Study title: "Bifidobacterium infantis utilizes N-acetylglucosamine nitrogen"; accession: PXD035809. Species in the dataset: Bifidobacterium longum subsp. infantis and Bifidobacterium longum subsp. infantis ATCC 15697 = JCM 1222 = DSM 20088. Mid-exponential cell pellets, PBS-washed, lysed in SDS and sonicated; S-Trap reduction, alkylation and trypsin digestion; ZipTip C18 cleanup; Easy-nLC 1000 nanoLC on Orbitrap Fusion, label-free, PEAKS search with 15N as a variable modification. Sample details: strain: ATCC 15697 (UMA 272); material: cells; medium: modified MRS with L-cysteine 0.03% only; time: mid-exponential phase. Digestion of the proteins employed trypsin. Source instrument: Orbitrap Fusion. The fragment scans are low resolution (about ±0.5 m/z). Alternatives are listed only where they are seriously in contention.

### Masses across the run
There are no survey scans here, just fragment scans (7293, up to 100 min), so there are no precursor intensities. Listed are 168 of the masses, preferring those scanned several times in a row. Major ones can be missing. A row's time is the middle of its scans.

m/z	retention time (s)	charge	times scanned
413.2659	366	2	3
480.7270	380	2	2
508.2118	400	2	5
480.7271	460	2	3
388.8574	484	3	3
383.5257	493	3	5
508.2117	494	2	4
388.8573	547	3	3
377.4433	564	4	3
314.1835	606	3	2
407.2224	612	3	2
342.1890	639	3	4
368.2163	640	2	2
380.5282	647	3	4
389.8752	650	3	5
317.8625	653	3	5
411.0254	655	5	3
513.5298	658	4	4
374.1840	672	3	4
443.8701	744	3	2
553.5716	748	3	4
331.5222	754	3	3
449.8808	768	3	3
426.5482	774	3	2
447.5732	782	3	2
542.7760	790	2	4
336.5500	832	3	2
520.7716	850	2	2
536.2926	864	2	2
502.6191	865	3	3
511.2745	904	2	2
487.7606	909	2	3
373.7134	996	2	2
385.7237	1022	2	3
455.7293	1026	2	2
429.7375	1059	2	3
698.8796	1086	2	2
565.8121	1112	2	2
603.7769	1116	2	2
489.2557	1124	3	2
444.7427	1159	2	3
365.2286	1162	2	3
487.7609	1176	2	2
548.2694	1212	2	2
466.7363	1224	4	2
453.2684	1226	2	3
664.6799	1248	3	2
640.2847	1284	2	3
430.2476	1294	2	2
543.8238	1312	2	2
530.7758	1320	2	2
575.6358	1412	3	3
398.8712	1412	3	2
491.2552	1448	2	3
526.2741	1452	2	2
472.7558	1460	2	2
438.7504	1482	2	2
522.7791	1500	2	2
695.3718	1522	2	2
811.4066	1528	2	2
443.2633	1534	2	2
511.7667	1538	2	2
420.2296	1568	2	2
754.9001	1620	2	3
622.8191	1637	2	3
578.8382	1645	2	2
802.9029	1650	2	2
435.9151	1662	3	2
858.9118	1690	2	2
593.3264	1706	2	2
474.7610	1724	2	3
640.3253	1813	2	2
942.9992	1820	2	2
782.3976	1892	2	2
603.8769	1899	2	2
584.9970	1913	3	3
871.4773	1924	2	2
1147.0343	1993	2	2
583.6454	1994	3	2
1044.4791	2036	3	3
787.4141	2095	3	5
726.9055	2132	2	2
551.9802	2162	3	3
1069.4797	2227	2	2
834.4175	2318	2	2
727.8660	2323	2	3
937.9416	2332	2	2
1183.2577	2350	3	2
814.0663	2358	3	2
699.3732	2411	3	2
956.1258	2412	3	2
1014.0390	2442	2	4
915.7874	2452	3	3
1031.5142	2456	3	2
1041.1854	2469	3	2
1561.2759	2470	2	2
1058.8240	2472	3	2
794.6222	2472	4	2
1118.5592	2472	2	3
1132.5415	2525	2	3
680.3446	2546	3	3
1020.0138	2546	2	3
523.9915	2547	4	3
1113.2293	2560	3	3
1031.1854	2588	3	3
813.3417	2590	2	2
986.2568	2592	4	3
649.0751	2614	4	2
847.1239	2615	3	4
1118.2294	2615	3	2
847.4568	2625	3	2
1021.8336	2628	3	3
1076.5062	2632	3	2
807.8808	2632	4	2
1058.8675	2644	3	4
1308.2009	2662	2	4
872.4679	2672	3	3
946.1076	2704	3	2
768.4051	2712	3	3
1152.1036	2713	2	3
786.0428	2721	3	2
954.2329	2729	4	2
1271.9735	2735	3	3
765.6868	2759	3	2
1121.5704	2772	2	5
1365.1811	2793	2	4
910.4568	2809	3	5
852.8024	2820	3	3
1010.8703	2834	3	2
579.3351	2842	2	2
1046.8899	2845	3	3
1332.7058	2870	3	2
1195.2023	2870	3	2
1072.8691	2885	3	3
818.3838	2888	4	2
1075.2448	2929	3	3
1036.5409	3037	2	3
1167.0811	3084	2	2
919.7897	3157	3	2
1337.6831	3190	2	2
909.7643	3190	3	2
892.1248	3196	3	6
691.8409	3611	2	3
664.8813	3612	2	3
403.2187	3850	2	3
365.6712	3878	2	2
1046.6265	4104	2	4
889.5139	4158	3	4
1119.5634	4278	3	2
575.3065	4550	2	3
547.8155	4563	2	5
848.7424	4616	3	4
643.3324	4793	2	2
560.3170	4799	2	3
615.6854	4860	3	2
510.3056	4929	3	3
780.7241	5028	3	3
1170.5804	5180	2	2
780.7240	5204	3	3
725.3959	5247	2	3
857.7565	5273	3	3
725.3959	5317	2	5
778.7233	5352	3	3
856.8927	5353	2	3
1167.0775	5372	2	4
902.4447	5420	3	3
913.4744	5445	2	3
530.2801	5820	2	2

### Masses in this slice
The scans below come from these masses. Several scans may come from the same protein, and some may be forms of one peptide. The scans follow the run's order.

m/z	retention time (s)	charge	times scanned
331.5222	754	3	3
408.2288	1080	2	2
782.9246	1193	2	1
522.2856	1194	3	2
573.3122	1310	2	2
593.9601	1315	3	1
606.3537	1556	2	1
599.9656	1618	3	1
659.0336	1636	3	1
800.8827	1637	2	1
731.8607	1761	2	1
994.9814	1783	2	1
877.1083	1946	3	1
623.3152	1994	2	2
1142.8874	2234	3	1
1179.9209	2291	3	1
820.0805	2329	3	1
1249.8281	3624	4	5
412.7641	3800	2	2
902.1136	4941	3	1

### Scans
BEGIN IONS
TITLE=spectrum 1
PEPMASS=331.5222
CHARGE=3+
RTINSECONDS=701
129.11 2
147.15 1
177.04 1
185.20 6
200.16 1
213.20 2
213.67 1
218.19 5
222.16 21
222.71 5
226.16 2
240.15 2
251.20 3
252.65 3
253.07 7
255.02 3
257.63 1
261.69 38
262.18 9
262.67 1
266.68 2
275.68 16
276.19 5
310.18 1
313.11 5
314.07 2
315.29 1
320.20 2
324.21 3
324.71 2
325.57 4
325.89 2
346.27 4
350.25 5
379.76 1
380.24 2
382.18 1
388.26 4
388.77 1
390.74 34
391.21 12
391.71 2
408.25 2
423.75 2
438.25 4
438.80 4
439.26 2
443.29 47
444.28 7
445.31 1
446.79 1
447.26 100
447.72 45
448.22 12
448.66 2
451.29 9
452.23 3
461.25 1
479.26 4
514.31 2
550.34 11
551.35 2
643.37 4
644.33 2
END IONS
Potential peptides: {"VIHEAPQAK": "99%"}
From: Membrane lipoprotein lipid attachment site (Blon_0785, B7GQ08)
Interpreted peaks:
| m/z | ion |
|---|---|
| 218.19 | y2+ |
| 346.27 | y3+ |
| 443.29 | y4+ |
| 222.16 | y4++ |
| 514.31 | y5+ |
| 643.37 | y6+ |
| 390.74 | y7++ |
| 447.26 | y8++ |
| 213.20 | b2+ |
| 350.25 | b3+ |
| 479.26 | b4+ |
| 240.15 | b4++ |
| 550.34 | b5+ |
| 275.68 | b5++ |
| 324.21 | b6++ |
| 388.26 | b7++ |
| 185.20 | a2+ |
| 451.29 | a4+ |
| 444.28 | y4+ isotope |
| 551.35 | b5+ isotope |
| 644.33 | y6+ isotope |

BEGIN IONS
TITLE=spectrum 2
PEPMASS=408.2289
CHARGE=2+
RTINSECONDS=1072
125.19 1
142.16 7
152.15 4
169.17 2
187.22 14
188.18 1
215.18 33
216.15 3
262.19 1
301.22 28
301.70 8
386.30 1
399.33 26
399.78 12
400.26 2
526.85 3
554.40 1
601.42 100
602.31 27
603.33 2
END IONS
Potential peptides: {"LTPLEDK": "85%", "none of these": "15%"}
From: Co-chaperonin GroES (groES, B7GNF9)
Interpreted peaks:
| m/z | ion |
|---|---|
| 262.19 | y2+ |
| 601.42 | y5+ |
| 301.22 | y5++ |
| 215.18 | b2+ |
| 554.40 | b5+ |
| 187.22 | a2+ |
| 399.33 | precursor-H2O++ |
| 602.31 | y5+ isotope |

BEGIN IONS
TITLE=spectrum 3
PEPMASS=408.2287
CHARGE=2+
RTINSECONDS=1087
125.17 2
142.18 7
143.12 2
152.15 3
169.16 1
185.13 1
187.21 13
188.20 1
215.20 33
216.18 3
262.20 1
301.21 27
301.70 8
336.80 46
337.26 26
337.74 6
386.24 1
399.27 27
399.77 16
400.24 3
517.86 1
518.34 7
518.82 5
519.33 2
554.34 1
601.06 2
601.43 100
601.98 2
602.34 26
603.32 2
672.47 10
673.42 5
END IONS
Same precursor as scan 2 and at about the same time. The peaks in common include that scan's b2+, y2+, y5+ and y5++.
Potential peptides: {"LTPLEDK": "55%", "none of these": "45%"}
From: Co-chaperonin GroES (groES, B7GNF9), if the peptide is right
Interpreted peaks:
| m/z | ion |
|---|---|
| 262.20 | y2+ |
| 601.43 | y5+ |
| 301.21 | y5++ |
| 215.20 | b2+ |
| 187.21 | a2+ |
| 399.27 | precursor-H2O++ |

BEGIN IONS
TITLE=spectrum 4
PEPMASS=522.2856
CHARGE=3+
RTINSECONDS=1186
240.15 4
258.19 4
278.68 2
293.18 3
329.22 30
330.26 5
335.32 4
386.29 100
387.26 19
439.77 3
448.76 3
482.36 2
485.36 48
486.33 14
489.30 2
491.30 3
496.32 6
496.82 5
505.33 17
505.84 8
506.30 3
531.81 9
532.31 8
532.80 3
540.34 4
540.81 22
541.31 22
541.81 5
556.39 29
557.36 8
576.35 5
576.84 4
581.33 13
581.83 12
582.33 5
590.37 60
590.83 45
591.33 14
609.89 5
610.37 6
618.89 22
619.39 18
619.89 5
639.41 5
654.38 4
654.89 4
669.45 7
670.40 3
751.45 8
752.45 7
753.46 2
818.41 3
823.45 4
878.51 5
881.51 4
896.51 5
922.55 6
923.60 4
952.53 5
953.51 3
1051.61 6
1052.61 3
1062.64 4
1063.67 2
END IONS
Potential peptides: {"EKPQQGEVLAVGPGR": "99%"}
From: Co-chaperonin GroES (groES, B7GNF9)
Interpreted peaks:
| m/z | ion |
|---|---|
| 329.22 | y3+ |
| 386.29 | y4+ |
| 485.36 | y5+ |
| 556.39 | y6+ |
| 278.68 | y6++ |
| 669.45 | y7+ |
| 654.38 | y13++ |
| 258.19 | b2+ |
| 896.51 | b8+ |
| 448.76 | b8++ |
| 505.33 | b9++ |
| 540.81 | b10++ |
| 590.37 | b11++ |
| 618.89 | b12++ |
| 240.15 | b2-H2O+ |
| 878.51 | b8-H2O+ |
| 1062.64 | b10-H2O+ |
| 531.81 | b10-H2O++ |
| 581.33 | b11-H2O++ |
| 387.26 | y4+ isotope |
| 486.33 | y5+ isotope |
| 557.36 | y6+ isotope |
| 670.40 | y7+ isotope |
| 1063.67 | b10-H2O+ isotope |

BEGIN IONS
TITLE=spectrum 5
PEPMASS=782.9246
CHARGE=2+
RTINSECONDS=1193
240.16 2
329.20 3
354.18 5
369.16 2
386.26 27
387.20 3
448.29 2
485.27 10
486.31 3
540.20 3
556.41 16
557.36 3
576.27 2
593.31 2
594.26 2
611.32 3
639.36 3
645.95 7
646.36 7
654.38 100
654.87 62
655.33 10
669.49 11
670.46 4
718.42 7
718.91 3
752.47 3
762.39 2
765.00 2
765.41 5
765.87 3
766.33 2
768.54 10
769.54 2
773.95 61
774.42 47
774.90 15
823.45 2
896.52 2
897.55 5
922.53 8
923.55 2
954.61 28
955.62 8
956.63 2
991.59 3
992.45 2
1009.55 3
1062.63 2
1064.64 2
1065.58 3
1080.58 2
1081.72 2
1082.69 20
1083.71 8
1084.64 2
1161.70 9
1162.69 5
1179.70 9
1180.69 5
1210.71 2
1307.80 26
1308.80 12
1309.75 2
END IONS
Same neutral mass as scan 4, in a different charge state and at about the same time. Shared peaks include scan 4's b8+, y3+, y4+, y5+, y6+, y7+ and y13++.
Potential peptides: {"EKPQQGEVLAVGPGR": "99%"}
From: Co-chaperonin GroES (groES, B7GNF9)
Interpreted peaks:
| m/z | ion |
|---|---|
| 329.20 | y3+ |
| 386.26 | y4+ |
| 485.27 | y5+ |
| 556.41 | y6+ |
| 669.49 | y7+ |
| 768.54 | y8+ |
| 897.55 | y9+ |
| 954.61 | y10+ |
| 1082.69 | y11+ |
| 1210.71 | y12+ |
| 1307.80 | y13+ |
| 654.38 | y13++ |
| 718.42 | y14++ |
| 611.32 | b5+ |
| 896.52 | b8+ |
| 1009.55 | b9+ |
| 1080.58 | b10+ |
| 1179.70 | b11+ |
| 1064.64 | y11-H2O+ |
| 1065.58 | y11-NH3+ |
| 240.16 | b2-H2O+ |
| 991.59 | b9-H2O+ |
| 1062.63 | b10-H2O+ |
| 1161.70 | b11-H2O+ |
| 773.95 | precursor-H2O++ |
| 387.20 | y4+ isotope |
| 486.31 | y5+ isotope |
| 557.36 | y6+ isotope |
| 670.46 | y7+ isotope |
| 769.54 | y8+ isotope |
| 955.62 | y10+ isotope |
| 992.45 | b9-H2O+ isotope |
| 1081.72 | b10+ isotope |
| 1083.71 | y11+ isotope |
| 1180.69 | b11+ isotope |
| 1308.80 | y13+ isotope |

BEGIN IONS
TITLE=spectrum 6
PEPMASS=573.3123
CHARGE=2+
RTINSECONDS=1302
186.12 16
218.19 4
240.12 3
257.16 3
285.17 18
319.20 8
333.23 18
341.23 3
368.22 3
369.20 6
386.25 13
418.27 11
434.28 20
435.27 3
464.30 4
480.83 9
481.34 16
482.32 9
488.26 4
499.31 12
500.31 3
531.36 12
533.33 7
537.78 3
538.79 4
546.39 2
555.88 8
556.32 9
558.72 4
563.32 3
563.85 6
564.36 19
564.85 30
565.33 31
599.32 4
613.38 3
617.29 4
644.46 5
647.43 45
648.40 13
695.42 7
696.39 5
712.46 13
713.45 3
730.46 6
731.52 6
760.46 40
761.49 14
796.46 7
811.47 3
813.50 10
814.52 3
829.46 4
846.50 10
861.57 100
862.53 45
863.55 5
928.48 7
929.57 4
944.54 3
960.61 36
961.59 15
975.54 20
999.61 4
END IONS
Potential peptides: {"ANVTLNVTDAK": "99%"}
From: Large ribosomal subunit protein uL4 (rplD, B7GND9)
Interpreted peaks:
| m/z | ion |
|---|---|
| 218.19 | y2+ |
| 333.23 | y3+ |
| 434.28 | y4+ |
| 533.33 | y5+ |
| 647.43 | y6+ |
| 760.46 | y7+ |
| 861.57 | y8+ |
| 960.61 | y9+ |
| 480.83 | y9++ |
| 186.12 | b2+ |
| 285.17 | b3+ |
| 386.25 | b4+ |
| 499.31 | b5+ |
| 613.38 | b6+ |
| 712.46 | b7+ |
| 813.50 | b8+ |
| 928.48 | b9+ |
| 999.61 | b10+ |
| 368.22 | b4-H2O+ |
| 369.20 | b4-NH3+ |
| 481.34 | b5-H2O+ |
| 695.42 | b7-NH3+ |
| 796.46 | b8-NH3+ |
| 257.16 | a3+ |
| 564.36 | precursor-H2O++ |
| 435.27 | y4+ isotope |
| 500.31 | b5+ isotope |
| 648.40 | y6+ isotope |
| 713.45 | b7+ isotope |
| 761.49 | y7+ isotope |
| 814.52 | b8+ isotope |
| 862.53 | y8+ isotope |
| 929.57 | b9+ isotope |
| 961.59 | y9+ isotope |

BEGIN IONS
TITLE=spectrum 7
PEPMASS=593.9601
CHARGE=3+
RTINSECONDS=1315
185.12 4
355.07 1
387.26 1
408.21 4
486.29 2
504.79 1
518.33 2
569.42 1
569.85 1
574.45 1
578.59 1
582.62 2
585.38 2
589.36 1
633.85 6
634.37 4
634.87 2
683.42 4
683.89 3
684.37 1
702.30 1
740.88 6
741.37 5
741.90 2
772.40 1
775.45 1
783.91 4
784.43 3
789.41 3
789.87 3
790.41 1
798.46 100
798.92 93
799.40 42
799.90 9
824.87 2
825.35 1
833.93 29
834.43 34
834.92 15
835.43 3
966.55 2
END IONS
Potential peptides: {"LADDVEEYGTVESKPK": "90%"}
From: Translation initiation factor IF-3 (Blon_0902, B7GQC2)
Interpreted peaks:
| m/z | ion |
|---|---|
| 633.85 | y11++ |
| 683.42 | y12++ |
| 740.88 | y13++ |
| 798.46 | y14++ |
| 833.93 | y15++ |
| 185.12 | b2+ |
| 789.41 | y14-H2O++ |
| 486.29 | a5+ |

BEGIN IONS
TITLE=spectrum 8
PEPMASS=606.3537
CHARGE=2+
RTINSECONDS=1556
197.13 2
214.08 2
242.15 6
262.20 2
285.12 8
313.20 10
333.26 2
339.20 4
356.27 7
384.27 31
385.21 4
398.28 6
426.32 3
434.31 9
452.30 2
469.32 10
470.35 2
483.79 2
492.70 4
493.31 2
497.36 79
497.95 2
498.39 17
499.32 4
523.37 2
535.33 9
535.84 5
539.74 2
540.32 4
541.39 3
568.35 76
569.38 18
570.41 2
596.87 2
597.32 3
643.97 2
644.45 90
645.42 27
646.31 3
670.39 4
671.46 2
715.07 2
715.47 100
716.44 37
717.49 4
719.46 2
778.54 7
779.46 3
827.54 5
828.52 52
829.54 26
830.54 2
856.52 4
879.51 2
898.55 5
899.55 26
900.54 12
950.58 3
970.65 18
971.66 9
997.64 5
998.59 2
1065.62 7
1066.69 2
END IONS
Potential peptides: {"AAVAALAPITADK": "99%"}
From: Large ribosomal subunit protein uL4 (rplD, B7GND9)
Interpreted peaks:
| m/z | ion |
|---|---|
| 262.20 | y2+ |
| 333.26 | y3+ |
| 434.31 | y4+ |
| 644.45 | y6+ |
| 715.47 | y7+ |
| 828.52 | y8+ |
| 899.55 | y9+ |
| 970.65 | y10+ |
| 535.33 | y11++ |
| 242.15 | b3+ |
| 313.20 | b4+ |
| 384.27 | b5+ |
| 497.36 | b6+ |
| 568.35 | b7+ |
| 778.54 | b9+ |
| 879.51 | b10+ |
| 950.58 | b11+ |
| 1065.62 | b12+ |
| 356.27 | a5+ |
| 469.32 | a6+ |
| 385.21 | b5+ isotope |
| 569.38 | b7+ isotope |
| 645.42 | y6+ isotope |
| 716.44 | y7+ isotope |
| 779.46 | b9+ isotope |
| 829.54 | y8+ isotope |
| 900.54 | y9+ isotope |
| 971.66 | y10+ isotope |
| 1066.69 | b12+ isotope |

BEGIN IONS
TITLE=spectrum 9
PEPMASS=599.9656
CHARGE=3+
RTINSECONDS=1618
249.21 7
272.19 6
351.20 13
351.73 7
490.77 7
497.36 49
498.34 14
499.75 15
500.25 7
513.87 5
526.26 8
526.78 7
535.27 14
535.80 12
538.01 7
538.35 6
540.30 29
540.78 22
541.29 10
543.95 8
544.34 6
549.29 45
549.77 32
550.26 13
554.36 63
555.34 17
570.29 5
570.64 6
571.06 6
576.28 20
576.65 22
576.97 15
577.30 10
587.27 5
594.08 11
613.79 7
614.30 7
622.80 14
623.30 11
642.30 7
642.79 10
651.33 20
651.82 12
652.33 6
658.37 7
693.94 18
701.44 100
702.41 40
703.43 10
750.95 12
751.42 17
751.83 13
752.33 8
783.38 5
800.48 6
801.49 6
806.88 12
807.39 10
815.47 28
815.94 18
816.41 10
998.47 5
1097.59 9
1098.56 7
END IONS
Potential peptides: {"APQWYHGGTVFGPQPR": "99%"}
From: Large ribosomal subunit protein uL4 (rplD, B7GND9)
Interpreted peaks:
| m/z | ion |
|---|---|
| 272.19 | y2+ |
| 497.36 | y4+ |
| 249.21 | y4++ |
| 554.36 | y5+ |
| 701.44 | y6+ |
| 351.20 | y6++ |
| 800.48 | y7+ |
| 576.97 | y11++ |
| 658.37 | y12++ |
| 751.42 | y13++ |
| 815.47 | y14++ |
| 783.38 | b6+ |
| 998.47 | b9+ |
| 1097.59 | b10+ |
| 549.29 | b10++ |
| 622.80 | b11++ |
| 651.33 | b12++ |
| 490.77 | b9-H2O++ |
| 540.30 | b10-H2O++ |
| 613.79 | b11-H2O++ |
| 642.30 | b12-H2O++ |
| 594.08 | precursor-H2O+++ |
| 498.34 | y4+ isotope |
| 555.34 | y5+ isotope |
| 702.41 | y6+ isotope |
| 1098.56 | b10+ isotope |

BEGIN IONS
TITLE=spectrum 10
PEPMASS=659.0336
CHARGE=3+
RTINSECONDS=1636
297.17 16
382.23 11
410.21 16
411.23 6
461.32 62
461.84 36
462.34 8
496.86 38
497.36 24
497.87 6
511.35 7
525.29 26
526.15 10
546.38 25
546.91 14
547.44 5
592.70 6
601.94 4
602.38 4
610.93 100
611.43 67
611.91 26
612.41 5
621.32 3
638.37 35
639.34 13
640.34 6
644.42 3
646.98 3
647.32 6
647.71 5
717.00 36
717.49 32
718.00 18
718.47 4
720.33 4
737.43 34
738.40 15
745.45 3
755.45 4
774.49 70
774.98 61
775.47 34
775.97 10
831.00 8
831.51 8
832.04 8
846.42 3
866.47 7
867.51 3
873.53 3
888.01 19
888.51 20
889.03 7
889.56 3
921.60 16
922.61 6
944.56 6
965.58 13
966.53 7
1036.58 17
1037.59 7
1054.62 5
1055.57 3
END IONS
Potential peptides: {"EANLDLVEVAPNAKPPVAK": "99%"}
From: Translation initiation factor IF-3 (Blon_0902, B7GQC2)
Interpreted peaks:
| m/z | ion |
|---|---|
| 511.35 | y5+ |
| 921.60 | y9+ |
| 461.32 | y9++ |
| 496.86 | y10++ |
| 546.38 | y11++ |
| 610.93 | y12++ |
| 717.00 | y14++ |
| 774.49 | y15++ |
| 831.00 | y16++ |
| 888.01 | y17++ |
| 755.45 | b7+ |
| 1054.62 | b10+ |
| 297.17 | b3-H2O+ |
| 410.21 | b4-H2O+ |
| 525.29 | b5-H2O+ |
| 638.37 | b6-H2O+ |
| 737.43 | b7-H2O+ |
| 866.47 | b8-H2O+ |
| 965.58 | b9-H2O+ |
| 1036.58 | b10-H2O+ |
| 526.15 | b5-H2O+ isotope |
| 922.61 | y9+ isotope |
| 966.53 | b9-H2O+ isotope |
| 1037.59 | b10-H2O+ isotope |
| 1055.57 | b10+ isotope |

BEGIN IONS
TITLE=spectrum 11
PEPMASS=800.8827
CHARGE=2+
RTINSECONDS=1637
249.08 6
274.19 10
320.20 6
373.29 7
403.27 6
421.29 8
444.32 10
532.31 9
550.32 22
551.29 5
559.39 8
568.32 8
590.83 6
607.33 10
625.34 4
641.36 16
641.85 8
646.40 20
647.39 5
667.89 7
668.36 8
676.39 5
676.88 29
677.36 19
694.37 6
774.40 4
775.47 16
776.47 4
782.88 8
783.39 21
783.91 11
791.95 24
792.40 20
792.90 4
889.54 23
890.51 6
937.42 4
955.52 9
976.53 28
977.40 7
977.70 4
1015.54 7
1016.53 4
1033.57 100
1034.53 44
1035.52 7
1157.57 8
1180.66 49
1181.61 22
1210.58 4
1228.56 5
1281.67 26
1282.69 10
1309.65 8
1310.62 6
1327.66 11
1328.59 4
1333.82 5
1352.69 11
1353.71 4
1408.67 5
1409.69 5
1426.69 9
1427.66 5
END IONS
Potential peptides: {"TFATFGSNESDAVVR": "99%"}
From: Membrane lipoprotein lipid attachment site (Blon_0785, B7GQ08)
Interpreted peaks:
| m/z | ion |
|---|---|
| 274.19 | y2+ |
| 373.29 | y3+ |
| 444.32 | y4+ |
| 559.39 | y5+ |
| 646.40 | y6+ |
| 775.47 | y7+ |
| 889.54 | y8+ |
| 976.53 | y9+ |
| 1033.57 | y10+ |
| 1180.66 | y11+ |
| 590.83 | y11++ |
| 1281.67 | y12+ |
| 641.36 | y12++ |
| 1352.69 | y13+ |
| 676.88 | y13++ |
| 249.08 | b2+ |
| 320.20 | b3+ |
| 421.29 | b4+ |
| 568.32 | b5+ |
| 625.34 | b6+ |
| 955.52 | b9+ |
| 1157.57 | b11+ |
| 1228.56 | b12+ |
| 1327.66 | b13+ |
| 1426.69 | b14+ |
| 1015.54 | y10-H2O+ |
| 667.89 | y13-H2O++ |
| 403.27 | b4-H2O+ |
| 550.32 | b5-H2O+ |
| 607.33 | b6-H2O+ |
| 694.37 | b7-H2O+ |
| 937.42 | b9-H2O+ |
| 1210.58 | b12-H2O+ |
| 1309.65 | b13-H2O+ |
| 1408.67 | b14-H2O+ |
| 1409.69 | b14-NH3+ |
| 791.95 | precursor-H2O++ |
| 647.39 | y6+ isotope |
| 776.47 | y7+ isotope |
| 890.51 | y8+ isotope |
| 977.40 | y9+ isotope |
| 1034.53 | y10+ isotope |
| 1181.61 | y11+ isotope |
| 1282.69 | y12+ isotope |
| 1328.59 | b13+ isotope |
| 1353.71 | y13+ isotope |
| 1427.66 | b14+ isotope |

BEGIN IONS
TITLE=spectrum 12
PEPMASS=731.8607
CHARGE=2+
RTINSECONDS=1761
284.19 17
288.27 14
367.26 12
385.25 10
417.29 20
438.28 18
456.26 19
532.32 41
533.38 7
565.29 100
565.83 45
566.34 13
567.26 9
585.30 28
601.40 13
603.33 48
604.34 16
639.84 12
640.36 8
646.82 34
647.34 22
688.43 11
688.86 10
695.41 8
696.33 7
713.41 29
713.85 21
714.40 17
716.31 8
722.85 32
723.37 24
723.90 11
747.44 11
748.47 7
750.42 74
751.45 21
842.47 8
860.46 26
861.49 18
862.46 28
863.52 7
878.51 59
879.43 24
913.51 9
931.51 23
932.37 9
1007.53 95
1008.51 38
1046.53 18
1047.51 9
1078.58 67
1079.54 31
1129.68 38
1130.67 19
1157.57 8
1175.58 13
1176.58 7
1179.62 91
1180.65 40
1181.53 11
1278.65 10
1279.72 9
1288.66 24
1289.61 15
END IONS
Potential peptides: {"SPVTAEQFADEIR": "99%"}
From: Alpha-1,4 glucan phosphorylase (Blon_0070, B7GSM2)
Interpreted peaks:
| m/z | ion |
|---|---|
| 288.27 | y2+ |
| 417.29 | y3+ |
| 532.32 | y4+ |
| 603.33 | y5+ |
| 750.42 | y6+ |
| 878.51 | y7+ |
| 1007.53 | y8+ |
| 1078.58 | y9+ |
| 1179.62 | y10+ |
| 1278.65 | y11+ |
| 639.84 | y11++ |
| 688.43 | y12++ |
| 284.19 | b3+ |
| 385.25 | b4+ |
| 456.26 | b5+ |
| 585.30 | b6+ |
| 713.41 | b7+ |
| 860.46 | b8+ |
| 931.51 | b9+ |
| 1046.53 | b10+ |
| 1175.58 | b11+ |
| 1288.66 | b12+ |
| 367.26 | b4-H2O+ |
| 438.28 | b5-H2O+ |
| 695.41 | b7-H2O+ |
| 842.47 | b8-H2O+ |
| 913.51 | b9-H2O+ |
| 1157.57 | b11-H2O+ |
| 722.85 | precursor-H2O++ |
| 533.38 | y4+ isotope |
| 604.34 | y5+ isotope |
| 751.45 | y6+ isotope |
| 879.43 | y7+ isotope |
| 932.37 | b9+ isotope |
| 1008.51 | y8+ isotope |
| 1047.51 | b10+ isotope |
| 1079.54 | y9+ isotope |
| 1176.58 | b11+ isotope |
| 1180.65 | y10+ isotope |
| 1279.72 | y11+ isotope |
| 1289.61 | b12+ isotope |

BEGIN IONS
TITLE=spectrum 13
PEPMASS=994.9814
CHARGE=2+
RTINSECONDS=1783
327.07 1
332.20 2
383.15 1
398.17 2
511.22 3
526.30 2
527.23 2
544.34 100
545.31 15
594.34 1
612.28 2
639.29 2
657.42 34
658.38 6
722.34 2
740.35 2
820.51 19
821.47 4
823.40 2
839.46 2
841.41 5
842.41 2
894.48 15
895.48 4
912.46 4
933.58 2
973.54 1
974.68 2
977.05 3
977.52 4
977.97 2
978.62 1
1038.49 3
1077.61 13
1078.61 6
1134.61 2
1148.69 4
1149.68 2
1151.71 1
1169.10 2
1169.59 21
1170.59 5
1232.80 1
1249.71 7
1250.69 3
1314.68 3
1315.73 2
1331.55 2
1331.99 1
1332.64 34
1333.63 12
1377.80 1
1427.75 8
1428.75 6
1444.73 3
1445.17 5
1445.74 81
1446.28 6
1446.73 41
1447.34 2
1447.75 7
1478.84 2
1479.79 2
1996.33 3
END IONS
Potential peptides: {"[Gln->pyro-Glu]-QAEAQTQTASGLYIPDNAK": "99%"}
From: Co-chaperonin GroES (groES, B7GNF9)
Interpreted peaks:
| m/z | ion |
|---|---|
| 332.20 | y3+ |
| 544.34 | y5+ |
| 657.42 | y6+ |
| 820.51 | y7+ |
| 933.58 | y8+ |
| 1077.61 | y10+ |
| 1148.69 | y11+ |
| 1249.71 | y12+ |
| 1478.84 | y14+ |
| 511.22 | b5+ |
| 612.28 | b6+ |
| 740.35 | b7+ |
| 841.41 | b8+ |
| 912.46 | b9+ |
| 1169.59 | b12+ |
| 1332.64 | b13+ |
| 1445.74 | b14+ |
| 526.30 | y5-H2O+ |
| 594.34 | b6-H2O+ |
| 722.34 | b7-H2O+ |
| 823.40 | b8-H2O+ |
| 894.48 | b9-H2O+ |
| 1038.49 | b11-H2O+ |
| 1314.68 | b13-H2O+ |
| 1427.75 | b14-H2O+ |
| 545.31 | y5+ isotope |
| 658.38 | y6+ isotope |
| 821.47 | y7+ isotope |
| 842.41 | b8+ isotope |
| 1078.61 | y10+ isotope |
| 1149.68 | y11+ isotope |
| 1170.59 | b12+ isotope |
| 1250.69 | y12+ isotope |
| 1333.63 | b13+ isotope |
| 1479.79 | y14+ isotope |

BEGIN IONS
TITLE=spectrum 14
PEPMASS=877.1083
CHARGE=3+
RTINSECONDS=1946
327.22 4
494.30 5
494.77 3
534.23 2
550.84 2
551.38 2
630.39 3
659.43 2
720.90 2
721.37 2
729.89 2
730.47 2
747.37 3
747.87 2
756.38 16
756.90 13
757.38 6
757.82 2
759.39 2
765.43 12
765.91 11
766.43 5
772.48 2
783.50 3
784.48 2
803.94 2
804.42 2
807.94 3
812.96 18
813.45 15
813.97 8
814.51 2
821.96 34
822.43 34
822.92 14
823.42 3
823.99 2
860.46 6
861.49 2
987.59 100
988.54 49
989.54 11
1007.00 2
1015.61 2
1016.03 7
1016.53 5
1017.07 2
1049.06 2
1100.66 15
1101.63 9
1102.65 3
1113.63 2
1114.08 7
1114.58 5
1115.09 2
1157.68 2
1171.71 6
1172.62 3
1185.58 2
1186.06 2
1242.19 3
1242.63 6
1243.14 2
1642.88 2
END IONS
Potential peptides: {"TESSEPTKPTIDATALPDDASELLK": "90%"}
From: Uncharacterized protein (Blon_2193, B7GN98)
Interpreted peaks:
| m/z | ion |
|---|---|
| 987.59 | y9+ |
| 494.30 | y9++ |
| 1100.66 | y10+ |
| 550.84 | y10++ |
| 534.23 | b5+ |
| 860.46 | b8+ |
| 765.43 | b15++ |
| 1642.88 | b16+ |
| 821.96 | b16++ |
| 1242.19 | b24++ |
| 756.38 | b15-H2O++ |
| 812.96 | b16-H2O++ |
| 861.49 | b8+ isotope |
| 988.54 | y9+ isotope |
| 1101.63 | y10+ isotope |

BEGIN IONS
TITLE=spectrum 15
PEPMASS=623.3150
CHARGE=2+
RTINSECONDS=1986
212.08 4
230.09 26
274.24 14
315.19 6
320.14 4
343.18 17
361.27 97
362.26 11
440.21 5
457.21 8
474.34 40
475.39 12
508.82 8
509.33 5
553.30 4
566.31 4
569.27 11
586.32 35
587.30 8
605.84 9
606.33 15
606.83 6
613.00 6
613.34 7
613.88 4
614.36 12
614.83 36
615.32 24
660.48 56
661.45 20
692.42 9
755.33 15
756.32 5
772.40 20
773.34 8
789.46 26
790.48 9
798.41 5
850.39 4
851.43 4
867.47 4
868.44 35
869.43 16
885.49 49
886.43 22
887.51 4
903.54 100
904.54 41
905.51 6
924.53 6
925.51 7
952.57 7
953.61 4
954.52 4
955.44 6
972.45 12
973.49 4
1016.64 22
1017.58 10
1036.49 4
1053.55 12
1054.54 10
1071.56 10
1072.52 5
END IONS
Potential peptides: {"DNINEWLSVR": "99%"}
From: Large ribosomal subunit protein uL4 (rplD, B7GND9)
Interpreted peaks:
| m/z | ion |
|---|---|
| 274.24 | y2+ |
| 361.27 | y3+ |
| 474.34 | y4+ |
| 660.48 | y5+ |
| 789.46 | y6+ |
| 903.54 | y7+ |
| 1016.64 | y8+ |
| 508.82 | y8++ |
| 230.09 | b2+ |
| 343.18 | b3+ |
| 457.21 | b4+ |
| 586.32 | b5+ |
| 772.40 | b6+ |
| 885.49 | b7+ |
| 972.45 | b8+ |
| 1071.56 | b9+ |
| 212.08 | b2-H2O+ |
| 440.21 | b4-NH3+ |
| 569.27 | b5-NH3+ |
| 755.33 | b6-NH3+ |
| 867.47 | b7-H2O+ |
| 868.44 | b7-NH3+ |
| 954.52 | b8-H2O+ |
| 955.44 | b8-NH3+ |
| 1053.55 | b9-H2O+ |
| 315.19 | a3+ |
| 614.36 | precursor-H2O++ |
| 362.26 | y3+ isotope |
| 475.39 | y4+ isotope |
| 587.30 | b5+ isotope |
| 661.45 | y5+ isotope |
| 756.32 | b6-NH3+ isotope |
| 773.34 | b6+ isotope |
| 790.48 | y6+ isotope |
| 869.43 | b7-NH3+ isotope |
| 886.43 | b7+ isotope |
| 904.54 | y7+ isotope |
| 973.49 | b8+ isotope |
| 1017.58 | y8+ isotope |
| 1072.52 | b9+ isotope |

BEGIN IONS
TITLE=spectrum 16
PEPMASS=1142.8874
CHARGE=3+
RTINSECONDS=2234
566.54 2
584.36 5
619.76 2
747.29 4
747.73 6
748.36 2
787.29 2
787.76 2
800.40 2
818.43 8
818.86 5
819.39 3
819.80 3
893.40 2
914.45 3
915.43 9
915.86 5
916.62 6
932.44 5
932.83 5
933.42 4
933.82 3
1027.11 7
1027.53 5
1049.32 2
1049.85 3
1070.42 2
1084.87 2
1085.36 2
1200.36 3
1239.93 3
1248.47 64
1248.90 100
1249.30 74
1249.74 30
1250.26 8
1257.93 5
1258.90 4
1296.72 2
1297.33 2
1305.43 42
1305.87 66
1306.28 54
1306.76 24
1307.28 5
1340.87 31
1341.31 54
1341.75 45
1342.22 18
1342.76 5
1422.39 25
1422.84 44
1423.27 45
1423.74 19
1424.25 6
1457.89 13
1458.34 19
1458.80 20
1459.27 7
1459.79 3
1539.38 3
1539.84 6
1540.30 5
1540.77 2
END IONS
Potential peptides: {"GYEYAYANPDDAAQILVDEAPDANLKPEFVK": "90%"}
From: Membrane lipoprotein lipid attachment site (Blon_0785, B7GQ08)
Interpreted peaks:
| m/z | ion |
|---|---|
| 1049.32 | y19++ |
| 1084.87 | y20++ |
| 1248.47 | y23++ |
| 1305.43 | y24++ |
| 1422.39 | y26++ |
| 1539.38 | y28++ |
| 584.36 | b5+ |
| 818.43 | b7+ |
| 932.44 | b8+ |
| 1027.53 | y9-H2O+ |
| 914.45 | b8-H2O+ |
| 915.43 | b8-NH3+ |
| 1340.87 | y25++ or b25++ |
| 1457.89 | y13+ or y27++ |

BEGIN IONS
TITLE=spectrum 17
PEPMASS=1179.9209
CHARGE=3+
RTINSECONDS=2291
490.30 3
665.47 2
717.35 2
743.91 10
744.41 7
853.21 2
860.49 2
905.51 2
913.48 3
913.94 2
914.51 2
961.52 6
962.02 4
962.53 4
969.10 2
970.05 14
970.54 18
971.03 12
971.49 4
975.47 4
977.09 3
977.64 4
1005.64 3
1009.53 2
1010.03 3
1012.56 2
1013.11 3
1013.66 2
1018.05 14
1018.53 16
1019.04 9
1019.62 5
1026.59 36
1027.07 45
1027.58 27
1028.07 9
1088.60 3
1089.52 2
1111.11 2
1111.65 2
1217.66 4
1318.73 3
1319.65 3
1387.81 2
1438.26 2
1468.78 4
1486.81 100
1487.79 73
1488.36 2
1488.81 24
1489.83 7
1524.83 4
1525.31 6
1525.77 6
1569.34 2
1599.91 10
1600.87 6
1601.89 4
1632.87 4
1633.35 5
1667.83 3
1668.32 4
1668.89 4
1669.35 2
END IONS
Potential peptides: {"LAVHMLPNYNVEMAQNLIPATELDEQISQAGK": "90%"}
From: Alpha-1,4 glucan phosphorylase (Blon_0070, B7GSM2)
Interpreted peaks:
| m/z | ion |
|---|---|
| 490.30 | y5+ |
| 860.49 | y8+ |
| 975.47 | y9+ |
| 1088.60 | y10+ |
| 1217.66 | y11+ |
| 1318.73 | y12+ |
| 1486.81 | y14+ |
| 743.91 | y14++ |
| 1599.91 | y15+ |
| 1013.66 | y19++ |
| 665.47 | b6+ |
| 913.48 | b16++ |
| 970.05 | b17++ |
| 1026.59 | b18++ |
| 1524.83 | b27++ |
| 1667.83 | b30++ |
| 1089.52 | y10+ isotope |
| 1319.65 | y12+ isotope |
| 1487.79 | y14+ isotope |
| 1600.87 | y15+ isotope |

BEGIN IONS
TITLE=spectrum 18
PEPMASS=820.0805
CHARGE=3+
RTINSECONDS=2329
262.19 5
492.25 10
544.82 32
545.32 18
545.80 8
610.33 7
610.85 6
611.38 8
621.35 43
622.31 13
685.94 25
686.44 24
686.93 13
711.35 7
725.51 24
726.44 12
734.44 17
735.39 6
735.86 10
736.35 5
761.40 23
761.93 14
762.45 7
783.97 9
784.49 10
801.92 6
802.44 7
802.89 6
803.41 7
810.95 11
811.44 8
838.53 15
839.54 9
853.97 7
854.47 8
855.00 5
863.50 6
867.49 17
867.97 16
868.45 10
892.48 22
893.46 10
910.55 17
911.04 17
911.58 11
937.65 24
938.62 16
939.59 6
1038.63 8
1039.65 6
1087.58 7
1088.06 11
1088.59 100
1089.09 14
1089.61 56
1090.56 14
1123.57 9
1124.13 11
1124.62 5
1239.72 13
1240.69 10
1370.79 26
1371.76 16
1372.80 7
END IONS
Potential peptides: {"VLAPASWIVTSNMPVASIEDDSR": "99%"}
From: Aminopeptidase N (Blon_2032, B7GUF3)
Interpreted peaks:
| m/z | ion |
|---|---|
| 262.19 | y2+ |
| 492.25 | y4+ |
| 621.35 | y5+ |
| 734.44 | y6+ |
| 892.48 | y8+ |
| 1088.59 | y10+ |
| 544.82 | y10++ |
| 610.33 | y11++ |
| 761.40 | y14++ |
| 810.95 | y15++ |
| 867.49 | y16++ |
| 1088.06 | y20++ |
| 1123.57 | y21++ |
| 725.51 | b7+ |
| 838.53 | b8+ |
| 937.65 | b9+ |
| 1038.63 | b10+ |
| 1239.72 | b12+ |
| 1370.79 | b13+ |
| 685.94 | b13++ |
| 783.97 | b15++ |
| 803.41 | y7-H2O+ |
| 801.92 | y15-H2O++ |
| 611.38 | b12-H2O++ |
| 853.97 | b17-H2O++ |
| 910.55 | b18-H2O++ |
| 622.31 | y5+ isotope |
| 726.44 | b7+ isotope |
| 735.39 | y6+ isotope |
| 839.54 | b8+ isotope |
| 893.46 | y8+ isotope |
| 938.62 | b9+ isotope |
| 1240.69 | b12+ isotope |
| 1371.76 | b13+ isotope |

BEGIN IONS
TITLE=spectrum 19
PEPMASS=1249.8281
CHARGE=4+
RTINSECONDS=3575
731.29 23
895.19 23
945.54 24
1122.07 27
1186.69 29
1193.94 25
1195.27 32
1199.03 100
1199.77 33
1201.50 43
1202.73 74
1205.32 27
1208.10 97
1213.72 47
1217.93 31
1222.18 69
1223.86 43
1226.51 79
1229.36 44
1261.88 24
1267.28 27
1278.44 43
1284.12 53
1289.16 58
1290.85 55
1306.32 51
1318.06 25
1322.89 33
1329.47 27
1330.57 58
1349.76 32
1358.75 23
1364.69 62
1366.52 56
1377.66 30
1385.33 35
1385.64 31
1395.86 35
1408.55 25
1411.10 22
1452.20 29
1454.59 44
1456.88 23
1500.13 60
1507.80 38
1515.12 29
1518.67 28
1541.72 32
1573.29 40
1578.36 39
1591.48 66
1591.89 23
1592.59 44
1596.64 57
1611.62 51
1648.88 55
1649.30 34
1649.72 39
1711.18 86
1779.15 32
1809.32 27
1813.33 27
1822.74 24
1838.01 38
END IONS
Potential peptides: no reliable match

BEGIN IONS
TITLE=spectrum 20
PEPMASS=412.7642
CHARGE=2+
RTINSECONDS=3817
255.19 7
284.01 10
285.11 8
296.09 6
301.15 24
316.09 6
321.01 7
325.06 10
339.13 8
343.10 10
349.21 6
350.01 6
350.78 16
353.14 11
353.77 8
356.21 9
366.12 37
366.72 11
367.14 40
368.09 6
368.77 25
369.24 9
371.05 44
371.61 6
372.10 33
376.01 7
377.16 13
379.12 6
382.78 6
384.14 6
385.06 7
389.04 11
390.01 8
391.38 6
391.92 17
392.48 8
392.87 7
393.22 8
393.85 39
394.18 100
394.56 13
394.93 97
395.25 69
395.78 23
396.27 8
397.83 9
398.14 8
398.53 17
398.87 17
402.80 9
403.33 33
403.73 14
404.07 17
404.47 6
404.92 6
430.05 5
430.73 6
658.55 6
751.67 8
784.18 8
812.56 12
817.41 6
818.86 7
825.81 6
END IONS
Potential peptides: none found

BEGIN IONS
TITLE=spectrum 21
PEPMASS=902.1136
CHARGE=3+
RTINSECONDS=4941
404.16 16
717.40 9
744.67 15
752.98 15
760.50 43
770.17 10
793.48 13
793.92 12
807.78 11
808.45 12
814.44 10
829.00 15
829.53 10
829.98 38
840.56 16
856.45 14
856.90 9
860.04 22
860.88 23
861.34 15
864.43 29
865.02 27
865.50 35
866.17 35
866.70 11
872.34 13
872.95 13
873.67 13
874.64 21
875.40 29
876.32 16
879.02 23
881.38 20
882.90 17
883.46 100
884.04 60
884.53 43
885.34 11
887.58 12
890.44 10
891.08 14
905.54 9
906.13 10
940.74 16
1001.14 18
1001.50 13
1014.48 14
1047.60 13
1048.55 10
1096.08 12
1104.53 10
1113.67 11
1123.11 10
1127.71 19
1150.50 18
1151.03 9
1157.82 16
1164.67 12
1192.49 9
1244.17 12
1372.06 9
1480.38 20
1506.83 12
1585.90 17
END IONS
Potential peptides: unidentified

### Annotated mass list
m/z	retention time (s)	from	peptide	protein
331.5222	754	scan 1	VIHEAPQAK	Membrane lipoprotein lipid attachment site (B7GQ08)
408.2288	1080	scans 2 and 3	LTPLEDK	groES
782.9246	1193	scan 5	EKPQQGEVLAVGPGR	groES
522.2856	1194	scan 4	EKPQQGEVLAVGPGR	groES
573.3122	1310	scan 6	ANVTLNVTDAK	rplD
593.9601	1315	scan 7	LADDVEEYGTVESKPK	Translation initiation factor IF-3 (B7GQC2)
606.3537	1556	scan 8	AAVAALAPITADK	rplD
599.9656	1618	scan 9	APQWYHGGTVFGPQPR	rplD
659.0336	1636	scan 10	EANLDLVEVAPNAKPPVAK	Translation initiation factor IF-3 (B7GQC2)
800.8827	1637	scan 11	TFATFGSNESDAVVR	Membrane lipoprotein lipid attachment site (B7GQ08)
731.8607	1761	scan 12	SPVTAEQFADEIR	Alpha-1,4 glucan phosphorylase (B7GSM2)
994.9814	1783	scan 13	[Gln->pyro-Glu]-QAEAQTQTASGLYIPDNAK	groES
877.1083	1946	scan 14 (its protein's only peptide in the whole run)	TESSEPTKPTIDATALPDDASELLK	Uncharacterized protein (B7GN98) (rests on one peptide)
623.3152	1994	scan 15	DNINEWLSVR	rplD
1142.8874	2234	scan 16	GYEYAYANPDDAAQILVDEAPDANLKPEFVK	Membrane lipoprotein lipid attachment site (B7GQ08)
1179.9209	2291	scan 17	LAVHMLPNYNVEMAQNLIPATELDEQISQAGK	Alpha-1,4 glucan phosphorylase (B7GSM2)
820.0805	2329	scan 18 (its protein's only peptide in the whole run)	VLAPASWIVTSNMPVASIEDDSR	Aminopeptidase N (B7GUF3) (rests on one peptide)
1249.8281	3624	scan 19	unknown	-
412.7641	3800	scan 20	unknown	-
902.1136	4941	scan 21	unknown	-

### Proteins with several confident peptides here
- Scans 1, 11 and 16: 3 peptides of Membrane lipoprotein lipid attachment site (Blon_0785, B7GQ08). These scans cover residues 147-161, 255-285 and 338-346 of its 356 residues.
- Scans 2, 4, 5 and 13: 3 peptides of Co-chaperonin GroES (groES, B7GNF9). These scans cover residues 5-11 and 16-49 of its 97 residues. Scan 3 may belong here too.
- Scans 6, 8, 9 and 15: 4 peptides of Large ribosomal subunit protein uL4 (rplD, B7GND9). These scans cover residues 2-12, 87-102, 144-156 and 165-174 of its 218 residues.
- Scans 7 and 10: 2 peptides of Translation initiation factor IF-3 (Blon_0902, B7GQC2). These scans cover residues 15-33 and 115-130 of its 211 residues.
- Scans 12 and 17: 2 peptides of Alpha-1,4 glucan phosphorylase (Blon_0070, B7GSM2). These scans cover residues 34-46 and 649-680 of its 841 residues.